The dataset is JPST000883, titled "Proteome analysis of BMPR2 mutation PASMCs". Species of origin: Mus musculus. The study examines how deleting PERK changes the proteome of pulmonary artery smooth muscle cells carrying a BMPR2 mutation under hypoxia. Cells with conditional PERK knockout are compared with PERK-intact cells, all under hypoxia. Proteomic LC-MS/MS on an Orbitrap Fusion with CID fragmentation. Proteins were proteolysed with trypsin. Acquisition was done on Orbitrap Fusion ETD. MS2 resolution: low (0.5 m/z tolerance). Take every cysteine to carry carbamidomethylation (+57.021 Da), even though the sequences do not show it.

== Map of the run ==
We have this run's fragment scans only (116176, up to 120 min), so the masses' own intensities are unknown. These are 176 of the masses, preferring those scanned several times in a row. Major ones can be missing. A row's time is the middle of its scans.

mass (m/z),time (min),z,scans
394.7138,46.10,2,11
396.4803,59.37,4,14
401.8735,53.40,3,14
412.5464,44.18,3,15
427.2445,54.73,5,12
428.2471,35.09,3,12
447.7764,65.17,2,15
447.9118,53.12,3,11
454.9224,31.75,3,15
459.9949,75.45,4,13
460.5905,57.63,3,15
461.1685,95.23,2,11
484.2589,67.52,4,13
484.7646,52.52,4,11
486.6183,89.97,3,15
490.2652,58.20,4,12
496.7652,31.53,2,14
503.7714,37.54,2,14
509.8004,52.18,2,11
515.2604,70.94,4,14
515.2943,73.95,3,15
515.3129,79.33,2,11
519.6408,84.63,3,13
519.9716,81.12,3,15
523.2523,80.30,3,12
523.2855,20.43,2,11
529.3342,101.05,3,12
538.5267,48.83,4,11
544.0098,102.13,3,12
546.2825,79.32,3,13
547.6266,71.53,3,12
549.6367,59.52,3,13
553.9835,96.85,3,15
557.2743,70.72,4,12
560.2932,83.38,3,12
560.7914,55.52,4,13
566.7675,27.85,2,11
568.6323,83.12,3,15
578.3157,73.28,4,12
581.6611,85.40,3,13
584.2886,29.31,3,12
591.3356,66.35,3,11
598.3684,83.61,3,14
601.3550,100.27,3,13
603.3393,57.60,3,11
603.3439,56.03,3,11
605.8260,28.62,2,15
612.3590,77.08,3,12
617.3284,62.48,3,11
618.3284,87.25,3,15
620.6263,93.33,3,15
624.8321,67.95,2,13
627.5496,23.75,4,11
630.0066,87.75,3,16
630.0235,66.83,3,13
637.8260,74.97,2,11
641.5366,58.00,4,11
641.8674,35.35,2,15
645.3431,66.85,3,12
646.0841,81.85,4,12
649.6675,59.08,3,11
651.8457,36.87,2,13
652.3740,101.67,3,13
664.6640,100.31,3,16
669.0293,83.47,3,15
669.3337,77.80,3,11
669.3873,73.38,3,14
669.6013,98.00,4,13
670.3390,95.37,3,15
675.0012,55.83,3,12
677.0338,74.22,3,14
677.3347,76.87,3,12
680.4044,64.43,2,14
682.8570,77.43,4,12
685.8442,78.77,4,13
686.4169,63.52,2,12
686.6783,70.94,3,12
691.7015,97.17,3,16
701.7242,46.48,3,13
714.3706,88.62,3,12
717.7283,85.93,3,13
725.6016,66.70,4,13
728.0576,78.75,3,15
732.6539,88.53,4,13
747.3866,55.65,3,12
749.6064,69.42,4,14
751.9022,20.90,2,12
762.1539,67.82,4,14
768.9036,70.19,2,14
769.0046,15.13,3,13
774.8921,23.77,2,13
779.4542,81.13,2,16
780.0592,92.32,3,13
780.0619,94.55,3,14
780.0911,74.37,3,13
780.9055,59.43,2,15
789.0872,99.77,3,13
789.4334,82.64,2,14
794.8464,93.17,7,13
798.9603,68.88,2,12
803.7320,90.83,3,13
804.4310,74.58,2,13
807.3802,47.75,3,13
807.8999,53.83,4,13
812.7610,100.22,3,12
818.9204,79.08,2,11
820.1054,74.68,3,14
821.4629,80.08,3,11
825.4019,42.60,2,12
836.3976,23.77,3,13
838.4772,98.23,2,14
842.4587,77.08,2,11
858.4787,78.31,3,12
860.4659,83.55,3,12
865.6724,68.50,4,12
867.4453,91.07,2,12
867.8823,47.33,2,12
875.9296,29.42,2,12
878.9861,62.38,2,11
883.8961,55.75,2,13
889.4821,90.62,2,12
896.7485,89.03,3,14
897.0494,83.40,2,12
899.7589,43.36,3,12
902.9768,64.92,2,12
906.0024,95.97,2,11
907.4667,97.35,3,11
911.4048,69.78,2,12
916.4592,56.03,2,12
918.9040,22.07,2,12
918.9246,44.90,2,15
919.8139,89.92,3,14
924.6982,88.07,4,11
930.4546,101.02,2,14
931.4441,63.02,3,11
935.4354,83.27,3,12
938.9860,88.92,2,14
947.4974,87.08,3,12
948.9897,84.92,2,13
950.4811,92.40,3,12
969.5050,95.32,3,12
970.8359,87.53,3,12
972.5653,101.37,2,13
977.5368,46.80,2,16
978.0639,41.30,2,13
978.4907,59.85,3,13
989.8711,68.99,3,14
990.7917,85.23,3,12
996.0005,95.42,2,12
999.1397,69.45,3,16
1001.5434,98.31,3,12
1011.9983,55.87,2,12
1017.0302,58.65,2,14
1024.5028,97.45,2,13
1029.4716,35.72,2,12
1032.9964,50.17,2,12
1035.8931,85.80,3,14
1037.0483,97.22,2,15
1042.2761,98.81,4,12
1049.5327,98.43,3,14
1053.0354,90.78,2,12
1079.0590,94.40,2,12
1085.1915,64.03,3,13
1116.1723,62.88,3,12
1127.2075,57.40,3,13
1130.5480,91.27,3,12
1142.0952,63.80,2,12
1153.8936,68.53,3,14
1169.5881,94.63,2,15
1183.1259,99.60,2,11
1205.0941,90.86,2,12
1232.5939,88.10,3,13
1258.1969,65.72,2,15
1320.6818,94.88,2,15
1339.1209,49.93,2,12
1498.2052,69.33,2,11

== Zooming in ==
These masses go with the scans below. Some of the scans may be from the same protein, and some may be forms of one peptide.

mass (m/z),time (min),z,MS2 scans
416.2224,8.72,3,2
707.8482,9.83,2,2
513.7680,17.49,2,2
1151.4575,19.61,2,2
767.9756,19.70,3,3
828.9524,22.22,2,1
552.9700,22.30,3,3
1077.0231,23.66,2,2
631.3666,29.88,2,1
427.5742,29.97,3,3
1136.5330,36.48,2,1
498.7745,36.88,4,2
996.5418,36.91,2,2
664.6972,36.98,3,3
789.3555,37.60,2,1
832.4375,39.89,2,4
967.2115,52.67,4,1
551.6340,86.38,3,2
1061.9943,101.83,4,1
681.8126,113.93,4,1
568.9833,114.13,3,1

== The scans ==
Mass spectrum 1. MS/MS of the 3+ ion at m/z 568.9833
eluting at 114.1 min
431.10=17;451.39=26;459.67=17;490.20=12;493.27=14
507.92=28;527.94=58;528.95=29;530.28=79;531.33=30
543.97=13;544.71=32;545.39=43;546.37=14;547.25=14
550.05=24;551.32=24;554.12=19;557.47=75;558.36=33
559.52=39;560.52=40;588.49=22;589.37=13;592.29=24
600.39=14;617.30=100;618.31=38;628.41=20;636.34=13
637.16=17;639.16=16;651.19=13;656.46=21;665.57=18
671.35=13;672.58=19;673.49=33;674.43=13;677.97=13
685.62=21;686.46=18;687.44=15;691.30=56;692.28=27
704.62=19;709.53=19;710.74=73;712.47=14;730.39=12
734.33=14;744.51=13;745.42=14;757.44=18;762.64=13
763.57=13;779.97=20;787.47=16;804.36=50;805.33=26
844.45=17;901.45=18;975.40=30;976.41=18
Identified fragments: 530.28 = y6; 617.30 = y7 +S; 730.39 = y8 +I; 844.45 = y10 +GG; 901.45 = y11 +G; 451.39 = y11 2+; 507.92 = y12 2+ +I; 557.47 = y13 2+ +V; 656.46 = y15 2+ +VV; 592.29 = b5; 691.30 = b6 +V; 804.36 = b7 +I; 459.67 = b9 2+ +GG; 975.40 = b10 +G; 544.71 = b11 2+ +I; 588.49 = b12 2+ +S; 673.49 = b14 2+ +GL; 744.51 = b16 2+ +AA; 779.97 = b17 2+ +A; 787.47 = y9 or y17 2+; 531.33 = y6 isotope; 618.31 = y7 isotope; 692.28 = b6 isotope; 805.33 = b7 isotope; 976.41 = b10 isotope
ID: MFDVVVIGGGISGLAAAK
Match confidence: firm, 99%

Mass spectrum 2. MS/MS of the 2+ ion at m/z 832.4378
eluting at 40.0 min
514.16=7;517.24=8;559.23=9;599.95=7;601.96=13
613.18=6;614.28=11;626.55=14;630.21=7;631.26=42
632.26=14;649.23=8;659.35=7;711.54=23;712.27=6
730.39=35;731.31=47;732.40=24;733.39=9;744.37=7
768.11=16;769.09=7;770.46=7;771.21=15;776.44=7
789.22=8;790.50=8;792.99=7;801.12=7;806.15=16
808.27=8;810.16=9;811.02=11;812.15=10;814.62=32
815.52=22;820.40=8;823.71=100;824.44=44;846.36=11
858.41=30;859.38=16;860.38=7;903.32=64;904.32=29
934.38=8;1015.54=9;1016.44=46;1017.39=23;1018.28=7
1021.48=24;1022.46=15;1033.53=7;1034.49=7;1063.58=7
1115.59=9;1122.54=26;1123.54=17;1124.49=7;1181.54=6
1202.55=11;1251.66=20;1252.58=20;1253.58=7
Identified fragments: 517.24 = y4; 631.26 = y5 +N; 730.39 = y6 +V; 858.41 = y7 +K; 1021.48 = y8 +Y; 1122.54 = y9 +T; 1251.66 = y10 +E; 626.55 = y10 2+; 711.54 = y12 2+ +GI; 768.11 = y13 2+ +L; 934.38 = b8; 1033.53 = b9 +V; 613.18 = y5-H2O; 614.28 = y5-NH3; 712.27 = y6-H2O; 1015.54 = b9-H2O; 1016.44 = b9-NH3; 514.16 = a5; 823.71 = prec-H2O 2+; 632.26 = y5 isotope; 859.38 = y7 isotope; 1017.39 = b9-NH3 isotope; 1022.46 = y8 isotope; 1123.54 = y9 isotope; 1252.58 = y10 isotope
ID: ELGIETYKVNVNER
Match confidence: firm, 99%

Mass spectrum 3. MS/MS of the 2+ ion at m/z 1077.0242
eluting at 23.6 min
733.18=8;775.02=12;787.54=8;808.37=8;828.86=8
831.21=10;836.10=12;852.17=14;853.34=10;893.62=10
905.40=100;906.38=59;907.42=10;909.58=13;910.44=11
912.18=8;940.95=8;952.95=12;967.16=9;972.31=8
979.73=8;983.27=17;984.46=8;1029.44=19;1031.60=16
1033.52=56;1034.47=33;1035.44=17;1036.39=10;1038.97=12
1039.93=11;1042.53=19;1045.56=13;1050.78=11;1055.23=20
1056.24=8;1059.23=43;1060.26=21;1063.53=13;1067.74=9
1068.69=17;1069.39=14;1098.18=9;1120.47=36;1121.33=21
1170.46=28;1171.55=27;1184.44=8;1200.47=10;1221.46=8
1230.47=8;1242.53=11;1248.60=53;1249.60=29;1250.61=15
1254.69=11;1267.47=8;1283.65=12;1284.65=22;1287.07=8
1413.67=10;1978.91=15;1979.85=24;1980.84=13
Identified fragments: 808.37 = y7; 905.40 = y8 +P; 1033.52 = y9 +K; 1170.46 = y10 +H; 1283.65 = y11 +I; 909.58 = y15 2+; 967.16 = y16 2+ +D; 1120.47 = b9; 1248.60 = b10 +K; 1978.91 = b17; 1230.47 = b10-H2O; 906.38 = y8 isotope; 1034.47 = y9 isotope; 1121.33 = b9 isotope; 1249.60 = b10 isotope
ID: YGDYNKEIHKPGYLANDR
Match confidence: good, 90%

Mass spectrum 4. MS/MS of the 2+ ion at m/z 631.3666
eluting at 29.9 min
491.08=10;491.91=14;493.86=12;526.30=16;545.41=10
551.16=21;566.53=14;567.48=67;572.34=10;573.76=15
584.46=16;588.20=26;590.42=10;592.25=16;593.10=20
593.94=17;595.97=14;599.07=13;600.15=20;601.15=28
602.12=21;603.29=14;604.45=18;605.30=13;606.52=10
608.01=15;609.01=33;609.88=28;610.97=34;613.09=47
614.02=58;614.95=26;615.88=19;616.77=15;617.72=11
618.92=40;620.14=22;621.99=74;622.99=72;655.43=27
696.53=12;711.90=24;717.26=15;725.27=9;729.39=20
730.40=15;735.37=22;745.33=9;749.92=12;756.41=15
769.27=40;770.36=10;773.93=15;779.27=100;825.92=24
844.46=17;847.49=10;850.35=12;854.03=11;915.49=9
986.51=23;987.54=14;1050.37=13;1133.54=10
Identified fragments: 545.41 = y4; 729.39 = y6 +AI; 844.46 = y7 +D; 915.49 = y8 +A; 986.51 = y9 +A; 1133.54 = y10 +F; 567.48 = y10 2+; 604.45 = b6; 717.26 = b7 +I; 621.99 = prec-H2O 2+; 987.54 = y9 isotope
ID: KFAADAIKLER
Match confidence: firm, 99%

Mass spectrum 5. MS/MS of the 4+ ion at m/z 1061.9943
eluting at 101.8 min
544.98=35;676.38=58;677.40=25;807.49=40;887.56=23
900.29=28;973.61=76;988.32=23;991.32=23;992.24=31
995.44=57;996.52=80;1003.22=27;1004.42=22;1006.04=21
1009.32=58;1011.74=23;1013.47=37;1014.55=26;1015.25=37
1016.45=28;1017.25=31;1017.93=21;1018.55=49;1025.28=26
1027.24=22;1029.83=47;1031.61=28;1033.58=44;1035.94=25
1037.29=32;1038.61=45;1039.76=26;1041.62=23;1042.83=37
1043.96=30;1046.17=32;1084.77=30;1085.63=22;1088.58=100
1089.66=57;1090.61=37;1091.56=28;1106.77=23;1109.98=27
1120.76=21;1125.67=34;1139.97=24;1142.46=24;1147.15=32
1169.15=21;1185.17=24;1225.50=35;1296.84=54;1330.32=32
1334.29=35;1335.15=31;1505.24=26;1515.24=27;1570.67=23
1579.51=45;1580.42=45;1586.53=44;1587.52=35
Identified fragments: 676.38 = y6; 807.49 = y7 +M; 1088.58 = y10 +PAI; 544.98 = y10 2+; 1017.93 = y19 2+; 1225.50 = y23 2+; 1330.32 = y25 2+ +PI; 900.29 = b7; 1013.47 = b8 +I; 1142.46 = b9 +E; 1586.53 = b13; 1579.51 = b28 2+; 677.40 = y6 isotope; 1014.55 = b8 isotope; 1089.66 = y10 isotope; 1587.52 = b13 isotope
ID: DYCGCMIIEDEEAPISITLDDTKPDGSMPAIMGFILAR
Match confidence: good, 90%

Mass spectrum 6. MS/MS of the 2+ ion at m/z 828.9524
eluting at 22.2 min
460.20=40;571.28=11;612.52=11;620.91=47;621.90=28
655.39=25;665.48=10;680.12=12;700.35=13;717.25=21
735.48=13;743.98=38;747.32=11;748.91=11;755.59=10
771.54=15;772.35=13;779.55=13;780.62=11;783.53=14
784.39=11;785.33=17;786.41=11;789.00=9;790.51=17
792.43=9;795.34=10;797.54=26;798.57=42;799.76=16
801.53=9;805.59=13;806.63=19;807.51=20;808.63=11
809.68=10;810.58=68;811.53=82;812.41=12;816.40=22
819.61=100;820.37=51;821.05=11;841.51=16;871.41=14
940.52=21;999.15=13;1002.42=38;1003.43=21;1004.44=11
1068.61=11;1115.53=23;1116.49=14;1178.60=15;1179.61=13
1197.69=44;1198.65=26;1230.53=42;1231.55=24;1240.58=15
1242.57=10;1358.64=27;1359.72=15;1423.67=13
Identified fragments: 460.20 = y4; 717.25 = y6 +QE; 816.40 = y7 +V; 1002.42 = y8 +W; 1115.53 = y9 +I; 1230.53 = y10 +D; 1358.64 = y11 +K; 743.98 = y12 2+ +K; 779.55 = y13 2+ +A; 655.39 = b6; 841.51 = b7 +W; 940.52 = b8 +V; 1068.61 = b9 +Q; 1197.69 = b10 +E; 1423.67 = b12 +PE; 571.28 = y5-H2O; 819.61 = prec-H2O 2+; 1003.43 = y8 isotope; 1116.49 = y9 isotope; 1198.65 = b10 isotope; 1231.55 = y10 isotope; 1359.72 = y11 isotope
ID: VAKKDIWVQEPESK
Match confidence: firm, 99%

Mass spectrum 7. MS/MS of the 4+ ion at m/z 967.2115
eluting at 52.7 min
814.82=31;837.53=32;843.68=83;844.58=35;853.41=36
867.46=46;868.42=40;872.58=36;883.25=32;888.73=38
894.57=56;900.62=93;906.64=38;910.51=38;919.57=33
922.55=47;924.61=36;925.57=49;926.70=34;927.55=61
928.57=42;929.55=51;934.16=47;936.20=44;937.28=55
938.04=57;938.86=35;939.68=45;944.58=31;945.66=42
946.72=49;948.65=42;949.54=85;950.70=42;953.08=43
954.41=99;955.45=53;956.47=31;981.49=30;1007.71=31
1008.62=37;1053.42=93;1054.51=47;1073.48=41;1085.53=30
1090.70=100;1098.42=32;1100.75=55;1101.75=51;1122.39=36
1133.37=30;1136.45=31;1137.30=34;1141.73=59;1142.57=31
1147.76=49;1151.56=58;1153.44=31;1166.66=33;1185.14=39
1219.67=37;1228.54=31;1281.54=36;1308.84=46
Identified fragments: 867.46 = y7; 954.41 = y8 +S; 1053.42 = y9 +V; 1166.66 = y10 +L; 1281.54 = y11 +D; 1090.70 = y19 2+; 1147.76 = y20 2+ +N; 1136.45 = b9; 1141.73 = b19 2+; 1185.14 = b20 2+ +S; 1228.54 = b21 2+ +S; 955.45 = y8 isotope; 1054.51 = y9 isotope
ID: RPPGLEYCYNPSHNPEEQLSSKDLVSCAYQVAR isolated at M+1
Match confidence: good, 90%

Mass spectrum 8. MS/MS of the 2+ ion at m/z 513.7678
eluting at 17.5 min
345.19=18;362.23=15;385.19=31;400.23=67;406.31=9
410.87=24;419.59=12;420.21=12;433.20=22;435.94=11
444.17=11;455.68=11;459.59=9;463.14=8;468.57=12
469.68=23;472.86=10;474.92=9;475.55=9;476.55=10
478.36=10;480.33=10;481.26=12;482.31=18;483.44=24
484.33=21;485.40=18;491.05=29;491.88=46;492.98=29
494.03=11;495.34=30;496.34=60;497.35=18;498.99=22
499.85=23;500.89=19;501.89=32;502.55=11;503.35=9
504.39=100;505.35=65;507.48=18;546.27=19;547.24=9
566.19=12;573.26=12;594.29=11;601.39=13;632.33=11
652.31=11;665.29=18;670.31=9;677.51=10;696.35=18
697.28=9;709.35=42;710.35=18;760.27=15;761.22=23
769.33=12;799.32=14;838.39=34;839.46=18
Identified fragments: 362.23 = y3 +SKK; 433.20 = y4 +A; 546.27 = y5 +L; 709.35 = y6 +Y; 838.39 = y7 +E; 481.26 = b4; 594.29 = b5 +L; 665.29 = b6 +A; 463.14 = b4-H2O; 504.39 = prec-H2O 2+; 547.24 = y5 isotope; 710.35 = y6 isotope; 839.46 = y7 isotope
ID: GMEYLASKK
Match confidence: firm, 99%

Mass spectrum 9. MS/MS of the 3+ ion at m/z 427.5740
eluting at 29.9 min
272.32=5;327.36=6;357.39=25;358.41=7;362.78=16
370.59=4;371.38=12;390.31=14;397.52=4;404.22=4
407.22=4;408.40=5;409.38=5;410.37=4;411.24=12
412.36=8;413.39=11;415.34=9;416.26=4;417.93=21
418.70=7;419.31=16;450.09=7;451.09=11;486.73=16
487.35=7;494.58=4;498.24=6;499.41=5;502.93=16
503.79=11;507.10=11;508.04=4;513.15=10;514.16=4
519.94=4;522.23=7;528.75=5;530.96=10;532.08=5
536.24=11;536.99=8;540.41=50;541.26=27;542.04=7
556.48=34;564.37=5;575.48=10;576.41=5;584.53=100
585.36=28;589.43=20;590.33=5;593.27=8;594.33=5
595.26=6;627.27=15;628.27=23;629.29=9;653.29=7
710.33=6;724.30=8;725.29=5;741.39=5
Identified fragments: 411.24 = y3 +TYK; 540.41 = y4 +E; 653.29 = y5 +I; 710.33 = y6 +G; 584.53 = y10 2+; 628.27 = b6; 741.39 = b7 +I; 371.38 = b7 2+; 486.73 = b9 2+ +ET; 629.29 = b6 isotope
ID: LSKELGIETYK
Match confidence: firm, 99%

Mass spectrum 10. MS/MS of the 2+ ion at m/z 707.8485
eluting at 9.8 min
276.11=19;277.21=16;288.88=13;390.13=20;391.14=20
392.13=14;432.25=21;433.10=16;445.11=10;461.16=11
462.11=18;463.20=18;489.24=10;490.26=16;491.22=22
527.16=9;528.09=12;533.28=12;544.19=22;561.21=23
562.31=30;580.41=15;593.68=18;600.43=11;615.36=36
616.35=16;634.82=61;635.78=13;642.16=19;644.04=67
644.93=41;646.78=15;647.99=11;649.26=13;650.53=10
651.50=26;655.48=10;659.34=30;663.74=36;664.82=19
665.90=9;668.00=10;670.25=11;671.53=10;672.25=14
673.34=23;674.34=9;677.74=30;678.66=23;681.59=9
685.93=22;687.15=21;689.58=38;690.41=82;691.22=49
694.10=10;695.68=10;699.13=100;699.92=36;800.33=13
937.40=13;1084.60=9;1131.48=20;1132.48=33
Identified fragments: 800.33 = y7; 937.40 = y8 +H; 1084.60 = y9 +F; 600.43 = y10 2+ +D; 644.04 = y11 2+ +S; 615.36 = b5; 1131.48 = b10; 461.16 = b4-NH3; 634.82 = b11 2+ or y11-H2O 2+; 699.13 = prec-H2O 2+; 616.35 = b5 isotope
ID: KSDFHSQMAVHK
Match confidence: firm, 99%

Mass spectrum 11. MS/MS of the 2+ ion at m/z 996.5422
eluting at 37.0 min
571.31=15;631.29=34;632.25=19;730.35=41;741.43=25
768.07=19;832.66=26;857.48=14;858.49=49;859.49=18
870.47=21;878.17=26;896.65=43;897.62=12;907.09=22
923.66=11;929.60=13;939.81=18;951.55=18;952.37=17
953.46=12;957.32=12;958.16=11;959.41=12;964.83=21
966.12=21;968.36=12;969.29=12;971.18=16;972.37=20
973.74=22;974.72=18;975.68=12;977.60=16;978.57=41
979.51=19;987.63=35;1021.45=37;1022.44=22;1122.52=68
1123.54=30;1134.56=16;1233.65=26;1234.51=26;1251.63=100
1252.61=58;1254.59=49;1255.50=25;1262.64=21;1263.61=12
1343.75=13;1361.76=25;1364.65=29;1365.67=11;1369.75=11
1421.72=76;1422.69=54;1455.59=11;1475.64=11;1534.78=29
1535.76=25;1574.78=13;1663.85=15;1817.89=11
Relative to scan 2, this peptide measures about 328.21 Da heavier. Recurring here: scan 2's y5, y6, y7, y8, y9, y10 and y13 2+. Shifted by that mass: scan 2's b8 to 1262.64 (b11 here), b9 to 1361.76 (b12 here).
Identified fragments: 631.29 = y5; 730.35 = y6 +V; 858.49 = y7 +K; 1021.45 = y8 +Y; 1122.52 = y9 +T; 1251.63 = y10 +E; 1364.65 = y11 +I; 1421.72 = y12 +G; 1534.78 = y13 +L; 768.07 = y13 2+; 1663.85 = y14 +E; 832.66 = y14 2+; 896.65 = y15 2+ +K; 571.31 = b5; 741.43 = b7 +GI; 870.47 = b8 +E; 1134.56 = b10 +TY; 1262.64 = b11 +K; 1361.76 = b12 +V; 1475.64 = b13 +N; 1574.78 = b14 +V; 1817.89 = b16 +NE; 1233.65 = y10-H2O; 1343.75 = b12-H2O; 987.63 = prec-H2O 2+; 859.49 = y7 isotope; 1022.44 = y8 isotope; 1123.54 = y9 isotope; 1252.61 = y10 isotope; 1263.61 = b11 isotope; 1365.67 = y11 isotope; 1422.69 = y12 isotope; 1535.76 = y13 isotope
ID: LSKELGIETYKVNVNER
Match confidence: firm, 99%

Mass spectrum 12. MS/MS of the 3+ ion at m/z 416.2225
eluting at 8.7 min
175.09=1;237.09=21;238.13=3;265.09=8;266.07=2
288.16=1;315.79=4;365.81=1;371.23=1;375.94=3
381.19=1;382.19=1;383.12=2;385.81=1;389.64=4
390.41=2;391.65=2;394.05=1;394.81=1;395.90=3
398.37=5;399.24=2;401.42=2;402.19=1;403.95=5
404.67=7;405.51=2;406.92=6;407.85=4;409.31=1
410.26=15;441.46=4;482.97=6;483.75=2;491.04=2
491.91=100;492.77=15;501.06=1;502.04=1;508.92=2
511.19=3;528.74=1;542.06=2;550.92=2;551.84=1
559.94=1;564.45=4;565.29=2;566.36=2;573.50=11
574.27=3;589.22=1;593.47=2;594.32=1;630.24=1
Identified fragments: 441.46 = y7 2+; 491.91 = y8 2+ +T; 573.50 = y9 2+ +Y; 265.09 = b2 +TY; 550.92 = b9 2+; 237.09 = a2; 410.26 = prec-H2O 3+
ID: TYTVRNEHVK
Match confidence: firm, 99%

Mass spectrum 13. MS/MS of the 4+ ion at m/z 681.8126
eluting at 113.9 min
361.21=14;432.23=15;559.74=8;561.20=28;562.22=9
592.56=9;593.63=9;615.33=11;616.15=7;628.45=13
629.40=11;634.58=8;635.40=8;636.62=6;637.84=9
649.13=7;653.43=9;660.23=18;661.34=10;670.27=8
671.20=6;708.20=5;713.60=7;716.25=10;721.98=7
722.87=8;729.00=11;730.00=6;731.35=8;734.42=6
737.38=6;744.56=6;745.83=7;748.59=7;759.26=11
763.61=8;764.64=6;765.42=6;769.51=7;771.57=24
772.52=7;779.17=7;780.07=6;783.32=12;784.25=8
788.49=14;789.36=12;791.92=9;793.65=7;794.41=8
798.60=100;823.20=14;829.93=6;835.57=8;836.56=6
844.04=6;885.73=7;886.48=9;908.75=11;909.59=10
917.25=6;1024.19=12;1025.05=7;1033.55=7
Identified fragments: 361.21 = y3 +GER; 432.23 = y4 +A; 561.20 = y5 +E; 660.23 = y6 +V; 731.35 = y7 +A; 788.49 = y8 +G; 771.57 = y14 2+; 835.57 = y15 2+ +Q; 653.43 = b6; 729.00 = b13 2+; 1024.19 = b19-H2O 2+; 562.22 = y5 isotope; 661.34 = y6 isotope
ID: IYFAGTETATQWSGYMEGAVEAGER
Match confidence: firm, 99%

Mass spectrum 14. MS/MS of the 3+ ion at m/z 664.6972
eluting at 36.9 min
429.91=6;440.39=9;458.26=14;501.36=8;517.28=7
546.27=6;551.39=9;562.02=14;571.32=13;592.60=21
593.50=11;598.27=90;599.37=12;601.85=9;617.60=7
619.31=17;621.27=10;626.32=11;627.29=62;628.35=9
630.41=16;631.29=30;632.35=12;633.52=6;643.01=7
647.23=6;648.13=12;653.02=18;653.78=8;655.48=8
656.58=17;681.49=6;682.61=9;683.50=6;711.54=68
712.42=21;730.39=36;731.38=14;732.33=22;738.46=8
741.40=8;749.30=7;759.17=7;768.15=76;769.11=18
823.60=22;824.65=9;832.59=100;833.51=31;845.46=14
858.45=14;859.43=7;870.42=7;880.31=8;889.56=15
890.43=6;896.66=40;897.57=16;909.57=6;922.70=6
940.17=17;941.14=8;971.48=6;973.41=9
The same neutral mass as scan 11, in a different charge state and at about the same time. The peaks in common include that scan's b7, b8, y5, y6, y7, y13 2+, y14 2+ and y15 2+.
Identified fragments: 517.28 = y4; 631.29 = y5 +N; 730.39 = y6 +V; 858.45 = y7 +K; 429.91 = y7 2+; 562.02 = y9 2+ +TY; 626.32 = y10 2+ +E; 711.54 = y12 2+ +GI; 768.15 = y13 2+ +L; 832.59 = y14 2+ +E; 896.66 = y15 2+ +K; 598.27 = y15 3+; 940.17 = y16 2+ +S; 627.29 = y16 3+; 458.26 = b4; 571.32 = b5 +L; 741.40 = b7 +GI; 870.42 = b8 +E; 971.48 = b9 +T; 681.49 = b12 2+ +YKV; 738.46 = b13 2+ +N; 909.57 = b16 2+ +VNE; 632.35 = y5 isotope; 731.38 = y6 isotope; 859.43 = y7 isotope
ID: LSKELGIETYKVNVNER
Match confidence: firm, 99%

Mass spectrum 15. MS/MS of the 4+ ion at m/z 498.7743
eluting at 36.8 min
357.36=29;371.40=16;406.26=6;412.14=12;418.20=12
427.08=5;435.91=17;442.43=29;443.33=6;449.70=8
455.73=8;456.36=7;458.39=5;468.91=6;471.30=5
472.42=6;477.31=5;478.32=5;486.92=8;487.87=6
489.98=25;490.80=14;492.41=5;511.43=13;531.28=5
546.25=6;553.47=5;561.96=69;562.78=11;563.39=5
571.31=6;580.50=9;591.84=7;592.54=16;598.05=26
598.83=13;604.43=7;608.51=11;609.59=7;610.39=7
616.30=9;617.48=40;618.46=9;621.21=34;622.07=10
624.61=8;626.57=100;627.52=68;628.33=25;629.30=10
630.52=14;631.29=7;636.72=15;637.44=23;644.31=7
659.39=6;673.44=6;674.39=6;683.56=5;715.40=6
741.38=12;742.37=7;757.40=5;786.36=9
The same neutral mass as scan 14, at another charge and at about the same time. The peaks in common include that scan's b5, b7, y9 2+ and y10 2+.
Identified fragments: 418.20 = y3 +NER; 511.43 = y8 2+; 561.96 = y9 2+ +T; 626.57 = y10 2+ +E; 571.31 = b5; 741.38 = b7 +GI; 371.40 = b7 2+; 435.91 = b8 2+ +E; 617.48 = y10-H2O 2+; 742.37 = b7 isotope
ID: LSKELGIETYKVNVNER
Match confidence: firm, 99%

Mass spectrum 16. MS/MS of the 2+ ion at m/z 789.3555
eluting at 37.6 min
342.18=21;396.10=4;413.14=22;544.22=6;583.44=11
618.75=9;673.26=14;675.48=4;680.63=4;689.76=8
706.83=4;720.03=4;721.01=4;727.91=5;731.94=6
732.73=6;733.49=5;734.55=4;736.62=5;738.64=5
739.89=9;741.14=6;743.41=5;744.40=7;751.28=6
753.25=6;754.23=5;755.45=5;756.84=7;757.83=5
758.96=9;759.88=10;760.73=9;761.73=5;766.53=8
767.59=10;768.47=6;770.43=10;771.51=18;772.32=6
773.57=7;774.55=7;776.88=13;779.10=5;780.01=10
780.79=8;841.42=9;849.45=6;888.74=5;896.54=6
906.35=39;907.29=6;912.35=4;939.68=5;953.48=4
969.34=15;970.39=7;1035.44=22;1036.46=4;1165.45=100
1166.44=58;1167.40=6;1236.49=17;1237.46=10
Identified fragments: 841.42 = y6; 912.35 = y7 +A; 969.34 = y8 +G; 1165.45 = y10 +PV; 583.44 = y10 2+; 1236.49 = y11 +A; 618.75 = y11 2+; 342.18 = b3 +NNL; 413.14 = b4 +A; 396.10 = b4-NH3; 970.39 = y8 isotope; 1166.44 = y10 isotope; 1237.46 = y11 isotope
ID: NNLAPVGACDDFER
Match confidence: firm, 99%

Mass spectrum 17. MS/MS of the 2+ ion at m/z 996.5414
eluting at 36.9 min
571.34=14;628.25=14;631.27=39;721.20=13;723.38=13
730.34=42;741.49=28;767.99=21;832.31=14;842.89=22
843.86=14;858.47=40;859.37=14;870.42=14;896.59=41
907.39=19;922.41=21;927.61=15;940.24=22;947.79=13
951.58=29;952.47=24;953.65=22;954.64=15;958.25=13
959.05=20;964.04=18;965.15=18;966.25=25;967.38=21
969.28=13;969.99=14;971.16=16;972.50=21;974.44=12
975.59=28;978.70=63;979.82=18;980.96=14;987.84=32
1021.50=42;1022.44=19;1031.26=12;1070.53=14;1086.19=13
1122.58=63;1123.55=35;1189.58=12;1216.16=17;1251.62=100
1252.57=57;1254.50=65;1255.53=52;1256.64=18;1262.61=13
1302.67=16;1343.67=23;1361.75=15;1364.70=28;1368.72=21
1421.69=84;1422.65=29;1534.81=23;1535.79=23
Same neutral mass as scan 14, in a different charge state and at about the same time. Recurring here: that scan's b7, b8, y5, y6, y7, y13 2+, y15 2+ and y16 2+.
Identified fragments: 631.27 = y5; 730.34 = y6 +V; 858.47 = y7 +K; 1021.50 = y8 +Y; 1122.58 = y9 +T; 1251.62 = y10 +E; 1364.70 = y11 +I; 1421.69 = y12 +G; 1534.81 = y13 +L; 767.99 = y13 2+; 896.59 = y15 2+ +KE; 940.24 = y16 2+ +S; 571.34 = b5; 628.25 = b6 +G; 741.49 = b7 +I; 870.42 = b8 +E; 1262.61 = b11 +TYK; 1361.75 = b12 +V; 723.38 = b7-H2O; 1343.67 = b12-H2O; 987.84 = prec-H2O 2+; 859.37 = y7 isotope; 1022.44 = y8 isotope; 1123.55 = y9 isotope; 1252.57 = y10 isotope; 1422.65 = y12 isotope; 1535.79 = y13 isotope
ID: LSKELGIETYKVNVNER
Match confidence: firm, 99%

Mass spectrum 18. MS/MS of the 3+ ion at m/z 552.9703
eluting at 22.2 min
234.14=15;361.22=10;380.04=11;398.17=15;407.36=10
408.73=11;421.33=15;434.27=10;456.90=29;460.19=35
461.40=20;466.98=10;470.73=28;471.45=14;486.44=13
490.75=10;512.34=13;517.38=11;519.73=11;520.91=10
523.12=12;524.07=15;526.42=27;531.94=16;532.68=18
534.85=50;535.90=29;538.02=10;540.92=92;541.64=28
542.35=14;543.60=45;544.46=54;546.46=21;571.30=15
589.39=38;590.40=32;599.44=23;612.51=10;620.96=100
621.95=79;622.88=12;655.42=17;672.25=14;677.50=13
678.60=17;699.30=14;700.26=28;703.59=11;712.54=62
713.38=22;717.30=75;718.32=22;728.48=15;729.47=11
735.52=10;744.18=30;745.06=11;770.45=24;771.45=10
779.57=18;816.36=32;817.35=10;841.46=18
The same neutral mass as scan 6, at another charge and at about the same time. The peaks in common include that scan's b6, b7, y4, y6, y7, y12 2+ and y13 2+.
Identified fragments: 234.14 = y2 +SK; 460.19 = y4 +PE; 589.39 = y5 +E; 717.30 = y6 +Q; 816.36 = y7 +V; 408.73 = y7 2+; 744.18 = y12 2+; 779.57 = y13 2+ +A; 542.35 = b5; 655.42 = b6 +I; 841.46 = b7 +W; 421.33 = b7 2+; 470.73 = b8 2+ +V; 534.85 = b9 2+ +Q; 599.44 = b10 2+ +E; 712.54 = b12 2+ +PE; 699.30 = y6-H2O; 718.32 = y6 isotope; 817.35 = y7 isotope
ID: VAKKDIWVQEPESK
Match confidence: firm, 99%

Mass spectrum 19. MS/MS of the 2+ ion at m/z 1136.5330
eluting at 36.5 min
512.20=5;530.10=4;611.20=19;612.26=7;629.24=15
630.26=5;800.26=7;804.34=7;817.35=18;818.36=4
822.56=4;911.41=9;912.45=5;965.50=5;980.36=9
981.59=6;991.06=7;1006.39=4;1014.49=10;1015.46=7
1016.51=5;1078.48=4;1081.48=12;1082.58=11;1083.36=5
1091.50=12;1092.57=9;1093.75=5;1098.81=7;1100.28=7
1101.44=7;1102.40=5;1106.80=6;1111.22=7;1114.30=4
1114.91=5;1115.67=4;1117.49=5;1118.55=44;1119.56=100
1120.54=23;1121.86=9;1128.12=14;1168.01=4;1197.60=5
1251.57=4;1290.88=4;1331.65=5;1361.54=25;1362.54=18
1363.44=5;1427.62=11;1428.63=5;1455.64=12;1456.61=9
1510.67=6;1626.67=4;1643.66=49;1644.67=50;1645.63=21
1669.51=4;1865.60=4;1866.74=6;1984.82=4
Identified fragments: 817.35 = y7; 980.36 = y8 +Y; 1081.48 = y9 +T; 1251.57 = y11 +GI; 1078.48 = b10; 1455.64 = b13 +ITY; 1984.82 = b18; 800.26 = y7-NH3; 1427.62 = a13; 818.36 = y7 isotope; 1456.61 = b13 isotope
ID: SRYPVCGSNGITYPSGCQLR
Match confidence: good, 90%

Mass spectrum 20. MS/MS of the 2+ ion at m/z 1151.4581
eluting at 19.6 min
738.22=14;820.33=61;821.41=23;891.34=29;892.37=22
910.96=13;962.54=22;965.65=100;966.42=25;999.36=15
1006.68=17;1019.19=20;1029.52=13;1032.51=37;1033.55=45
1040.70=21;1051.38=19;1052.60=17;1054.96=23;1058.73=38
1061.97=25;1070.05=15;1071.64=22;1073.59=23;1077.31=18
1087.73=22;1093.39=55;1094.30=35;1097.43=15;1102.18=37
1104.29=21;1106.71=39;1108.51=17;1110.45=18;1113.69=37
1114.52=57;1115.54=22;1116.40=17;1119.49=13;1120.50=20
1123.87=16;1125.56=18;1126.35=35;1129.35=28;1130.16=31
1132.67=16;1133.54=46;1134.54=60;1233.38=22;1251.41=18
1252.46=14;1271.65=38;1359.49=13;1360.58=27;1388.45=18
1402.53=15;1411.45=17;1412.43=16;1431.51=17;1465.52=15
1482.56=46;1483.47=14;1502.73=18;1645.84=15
Identified fragments: 820.33 = y7; 891.34 = y8 +A; 1051.38 = y9 +C; 1359.49 = y13; 965.65 = y20 2+; 1058.73 = y22 2+ +GE; 1114.52 = b14; 1251.41 = b15 +H; 1411.45 = b16 +C; 1482.56 = b17 +A; 1233.38 = b15-H2O; 821.41 = y7 isotope; 1115.54 = b14 isotope; 1252.46 = b15 isotope; 1412.43 = b16 isotope; 1483.47 = b17 isotope
ID: GEGEPCGGGAAGGGHCAPGMECVK
Match confidence: good, 90%

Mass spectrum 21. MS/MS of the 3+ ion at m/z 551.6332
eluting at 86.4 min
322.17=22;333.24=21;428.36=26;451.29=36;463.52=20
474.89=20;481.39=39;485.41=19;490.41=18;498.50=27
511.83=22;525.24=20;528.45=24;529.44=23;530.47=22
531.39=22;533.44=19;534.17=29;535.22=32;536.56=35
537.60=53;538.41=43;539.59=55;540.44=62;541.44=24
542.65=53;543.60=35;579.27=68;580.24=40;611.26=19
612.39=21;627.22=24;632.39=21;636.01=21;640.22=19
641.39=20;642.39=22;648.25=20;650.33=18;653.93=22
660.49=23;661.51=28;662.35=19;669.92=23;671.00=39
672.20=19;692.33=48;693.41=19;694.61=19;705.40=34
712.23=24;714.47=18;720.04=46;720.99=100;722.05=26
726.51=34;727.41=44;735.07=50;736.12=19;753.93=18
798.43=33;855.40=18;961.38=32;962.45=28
Identified fragments: 322.17 = y2 +FR; 451.29 = y3 +E; 579.27 = y4 +Q; 692.33 = y5 +I; 855.40 = y6 +Y; 428.36 = y6 2+; 642.39 = y10 2+; 671.00 = y11 2+ +G; 735.07 = y12 2+ +Q; 727.41 = b7; 798.43 = b8 +A; 481.39 = b9 2+ +Y; 537.60 = y8 2+ or b10 2+; 693.41 = y5 isotope
ID: ALQGPLFAYIQEFR
Match confidence: firm, 99%

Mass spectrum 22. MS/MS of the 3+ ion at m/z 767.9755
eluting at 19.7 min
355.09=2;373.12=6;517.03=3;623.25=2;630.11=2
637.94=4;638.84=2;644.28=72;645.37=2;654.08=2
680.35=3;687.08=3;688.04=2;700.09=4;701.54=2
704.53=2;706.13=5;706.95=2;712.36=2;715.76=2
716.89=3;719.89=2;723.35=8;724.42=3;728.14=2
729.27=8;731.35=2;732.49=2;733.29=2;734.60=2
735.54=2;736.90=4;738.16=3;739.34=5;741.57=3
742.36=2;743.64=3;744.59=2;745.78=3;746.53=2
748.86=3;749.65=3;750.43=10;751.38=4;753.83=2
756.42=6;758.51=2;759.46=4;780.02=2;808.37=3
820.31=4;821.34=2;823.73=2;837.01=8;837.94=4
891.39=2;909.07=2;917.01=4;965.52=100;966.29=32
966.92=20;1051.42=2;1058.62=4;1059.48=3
Same neutral mass as scan 20, at another charge and at about the same time. The peaks in common include that scan's y7, y9, y20 2+ and y22 2+.
Identified fragments: 723.35 = y6; 820.31 = y7 +P; 1051.42 = y9 +CA; 680.35 = y13 2+; 715.76 = y14 2+ +A; 780.02 = y16 2+ +GA; 808.37 = y17 2+ +G; 837.01 = y18 2+ +G; 917.01 = y19 2+ +C; 965.52 = y20 2+ +P; 644.28 = y20 3+; 1058.62 = y22 2+ +GE; 373.12 = b4; 630.11 = b6 +PC; 355.09 = b4-H2O; 724.42 = y6 isotope; 821.34 = y7 isotope
ID: GEGEPCGGGAAGGGHCAPGMECVK
Match confidence: firm, 99%

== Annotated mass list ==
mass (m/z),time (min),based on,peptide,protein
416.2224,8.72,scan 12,TYTVRNEHVK,Maoa
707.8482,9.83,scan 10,KSDFHSQMAVHK,Fgfr1
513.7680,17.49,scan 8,GMEYLASKK,Fgfr1
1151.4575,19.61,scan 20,GEGEPCGGGAAGGGHCAPGMECVK,a variant or close relative of Igfbp7
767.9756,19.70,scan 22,GEGEPCGGGAAGGGHCAPGMECVK,a variant or close relative of Igfbp7
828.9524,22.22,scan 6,VAKKDIWVQEPESK,Maoa
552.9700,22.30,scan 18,VAKKDIWVQEPESK,Maoa
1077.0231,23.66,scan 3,YGDYNKEIHKPGYLANDR,Rdx
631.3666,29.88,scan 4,KFAADAIKLER,Taldo1
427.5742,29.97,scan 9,LSKELGIETYK,Maoa
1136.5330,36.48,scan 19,SRYPVCGSNGITYPSGCQLR,Igfbp7
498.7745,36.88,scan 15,LSKELGIETYKVNVNER,Maoa
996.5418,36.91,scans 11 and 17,LSKELGIETYKVNVNER,Maoa
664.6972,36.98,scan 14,LSKELGIETYKVNVNER,Maoa
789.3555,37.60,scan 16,NNLAPVGACDDFER,Arrdc3
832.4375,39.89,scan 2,ELGIETYKVNVNER,Maoa
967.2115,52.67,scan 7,RPPGLEYCYNPSHNPEEQLSSKDLVSCAYQVAR isolated at M+1,Fgfr1
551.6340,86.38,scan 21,ALQGPLFAYIQEFR,Arrdc3
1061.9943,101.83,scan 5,DYCGCMIIEDEEAPISITLDDTKPDGSMPAIMGFILAR,Maoa
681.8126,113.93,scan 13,IYFAGTETATQWSGYMEGAVEAGER,Maoa
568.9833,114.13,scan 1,MFDVVVIGGGISGLAAAK,Maoa

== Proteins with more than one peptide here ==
- Scans 1, 2, 5, 6, 9, 11, 12, 13, 14, 15, 17 and 18: 8 peptides of Amine oxidase [flavin-containing] A (Maoa, Q64133). These scans cover residues 13-30, 52-61, 80-96, 319-356, 430-454 and 466-479 of its 526 residues.
- Scans 7, 8 and 10: 3 peptides of Fibroblast growth factor receptor 1 (Fgfr1, P16092). These scans cover residues 405-416 and 577-618 of its 822 residues.
- Scans 16 and 21: 2 peptides of Arrestin domain-containing protein 3 (Arrdc3, Q7TPQ9). These scans cover residues 360-387 of its 414 residues.
- Scans 19, 20 and 22: 2 peptides of Insulin-like growth factor-binding protein 7 (Igfbp7, Q61581) or of its close relatives.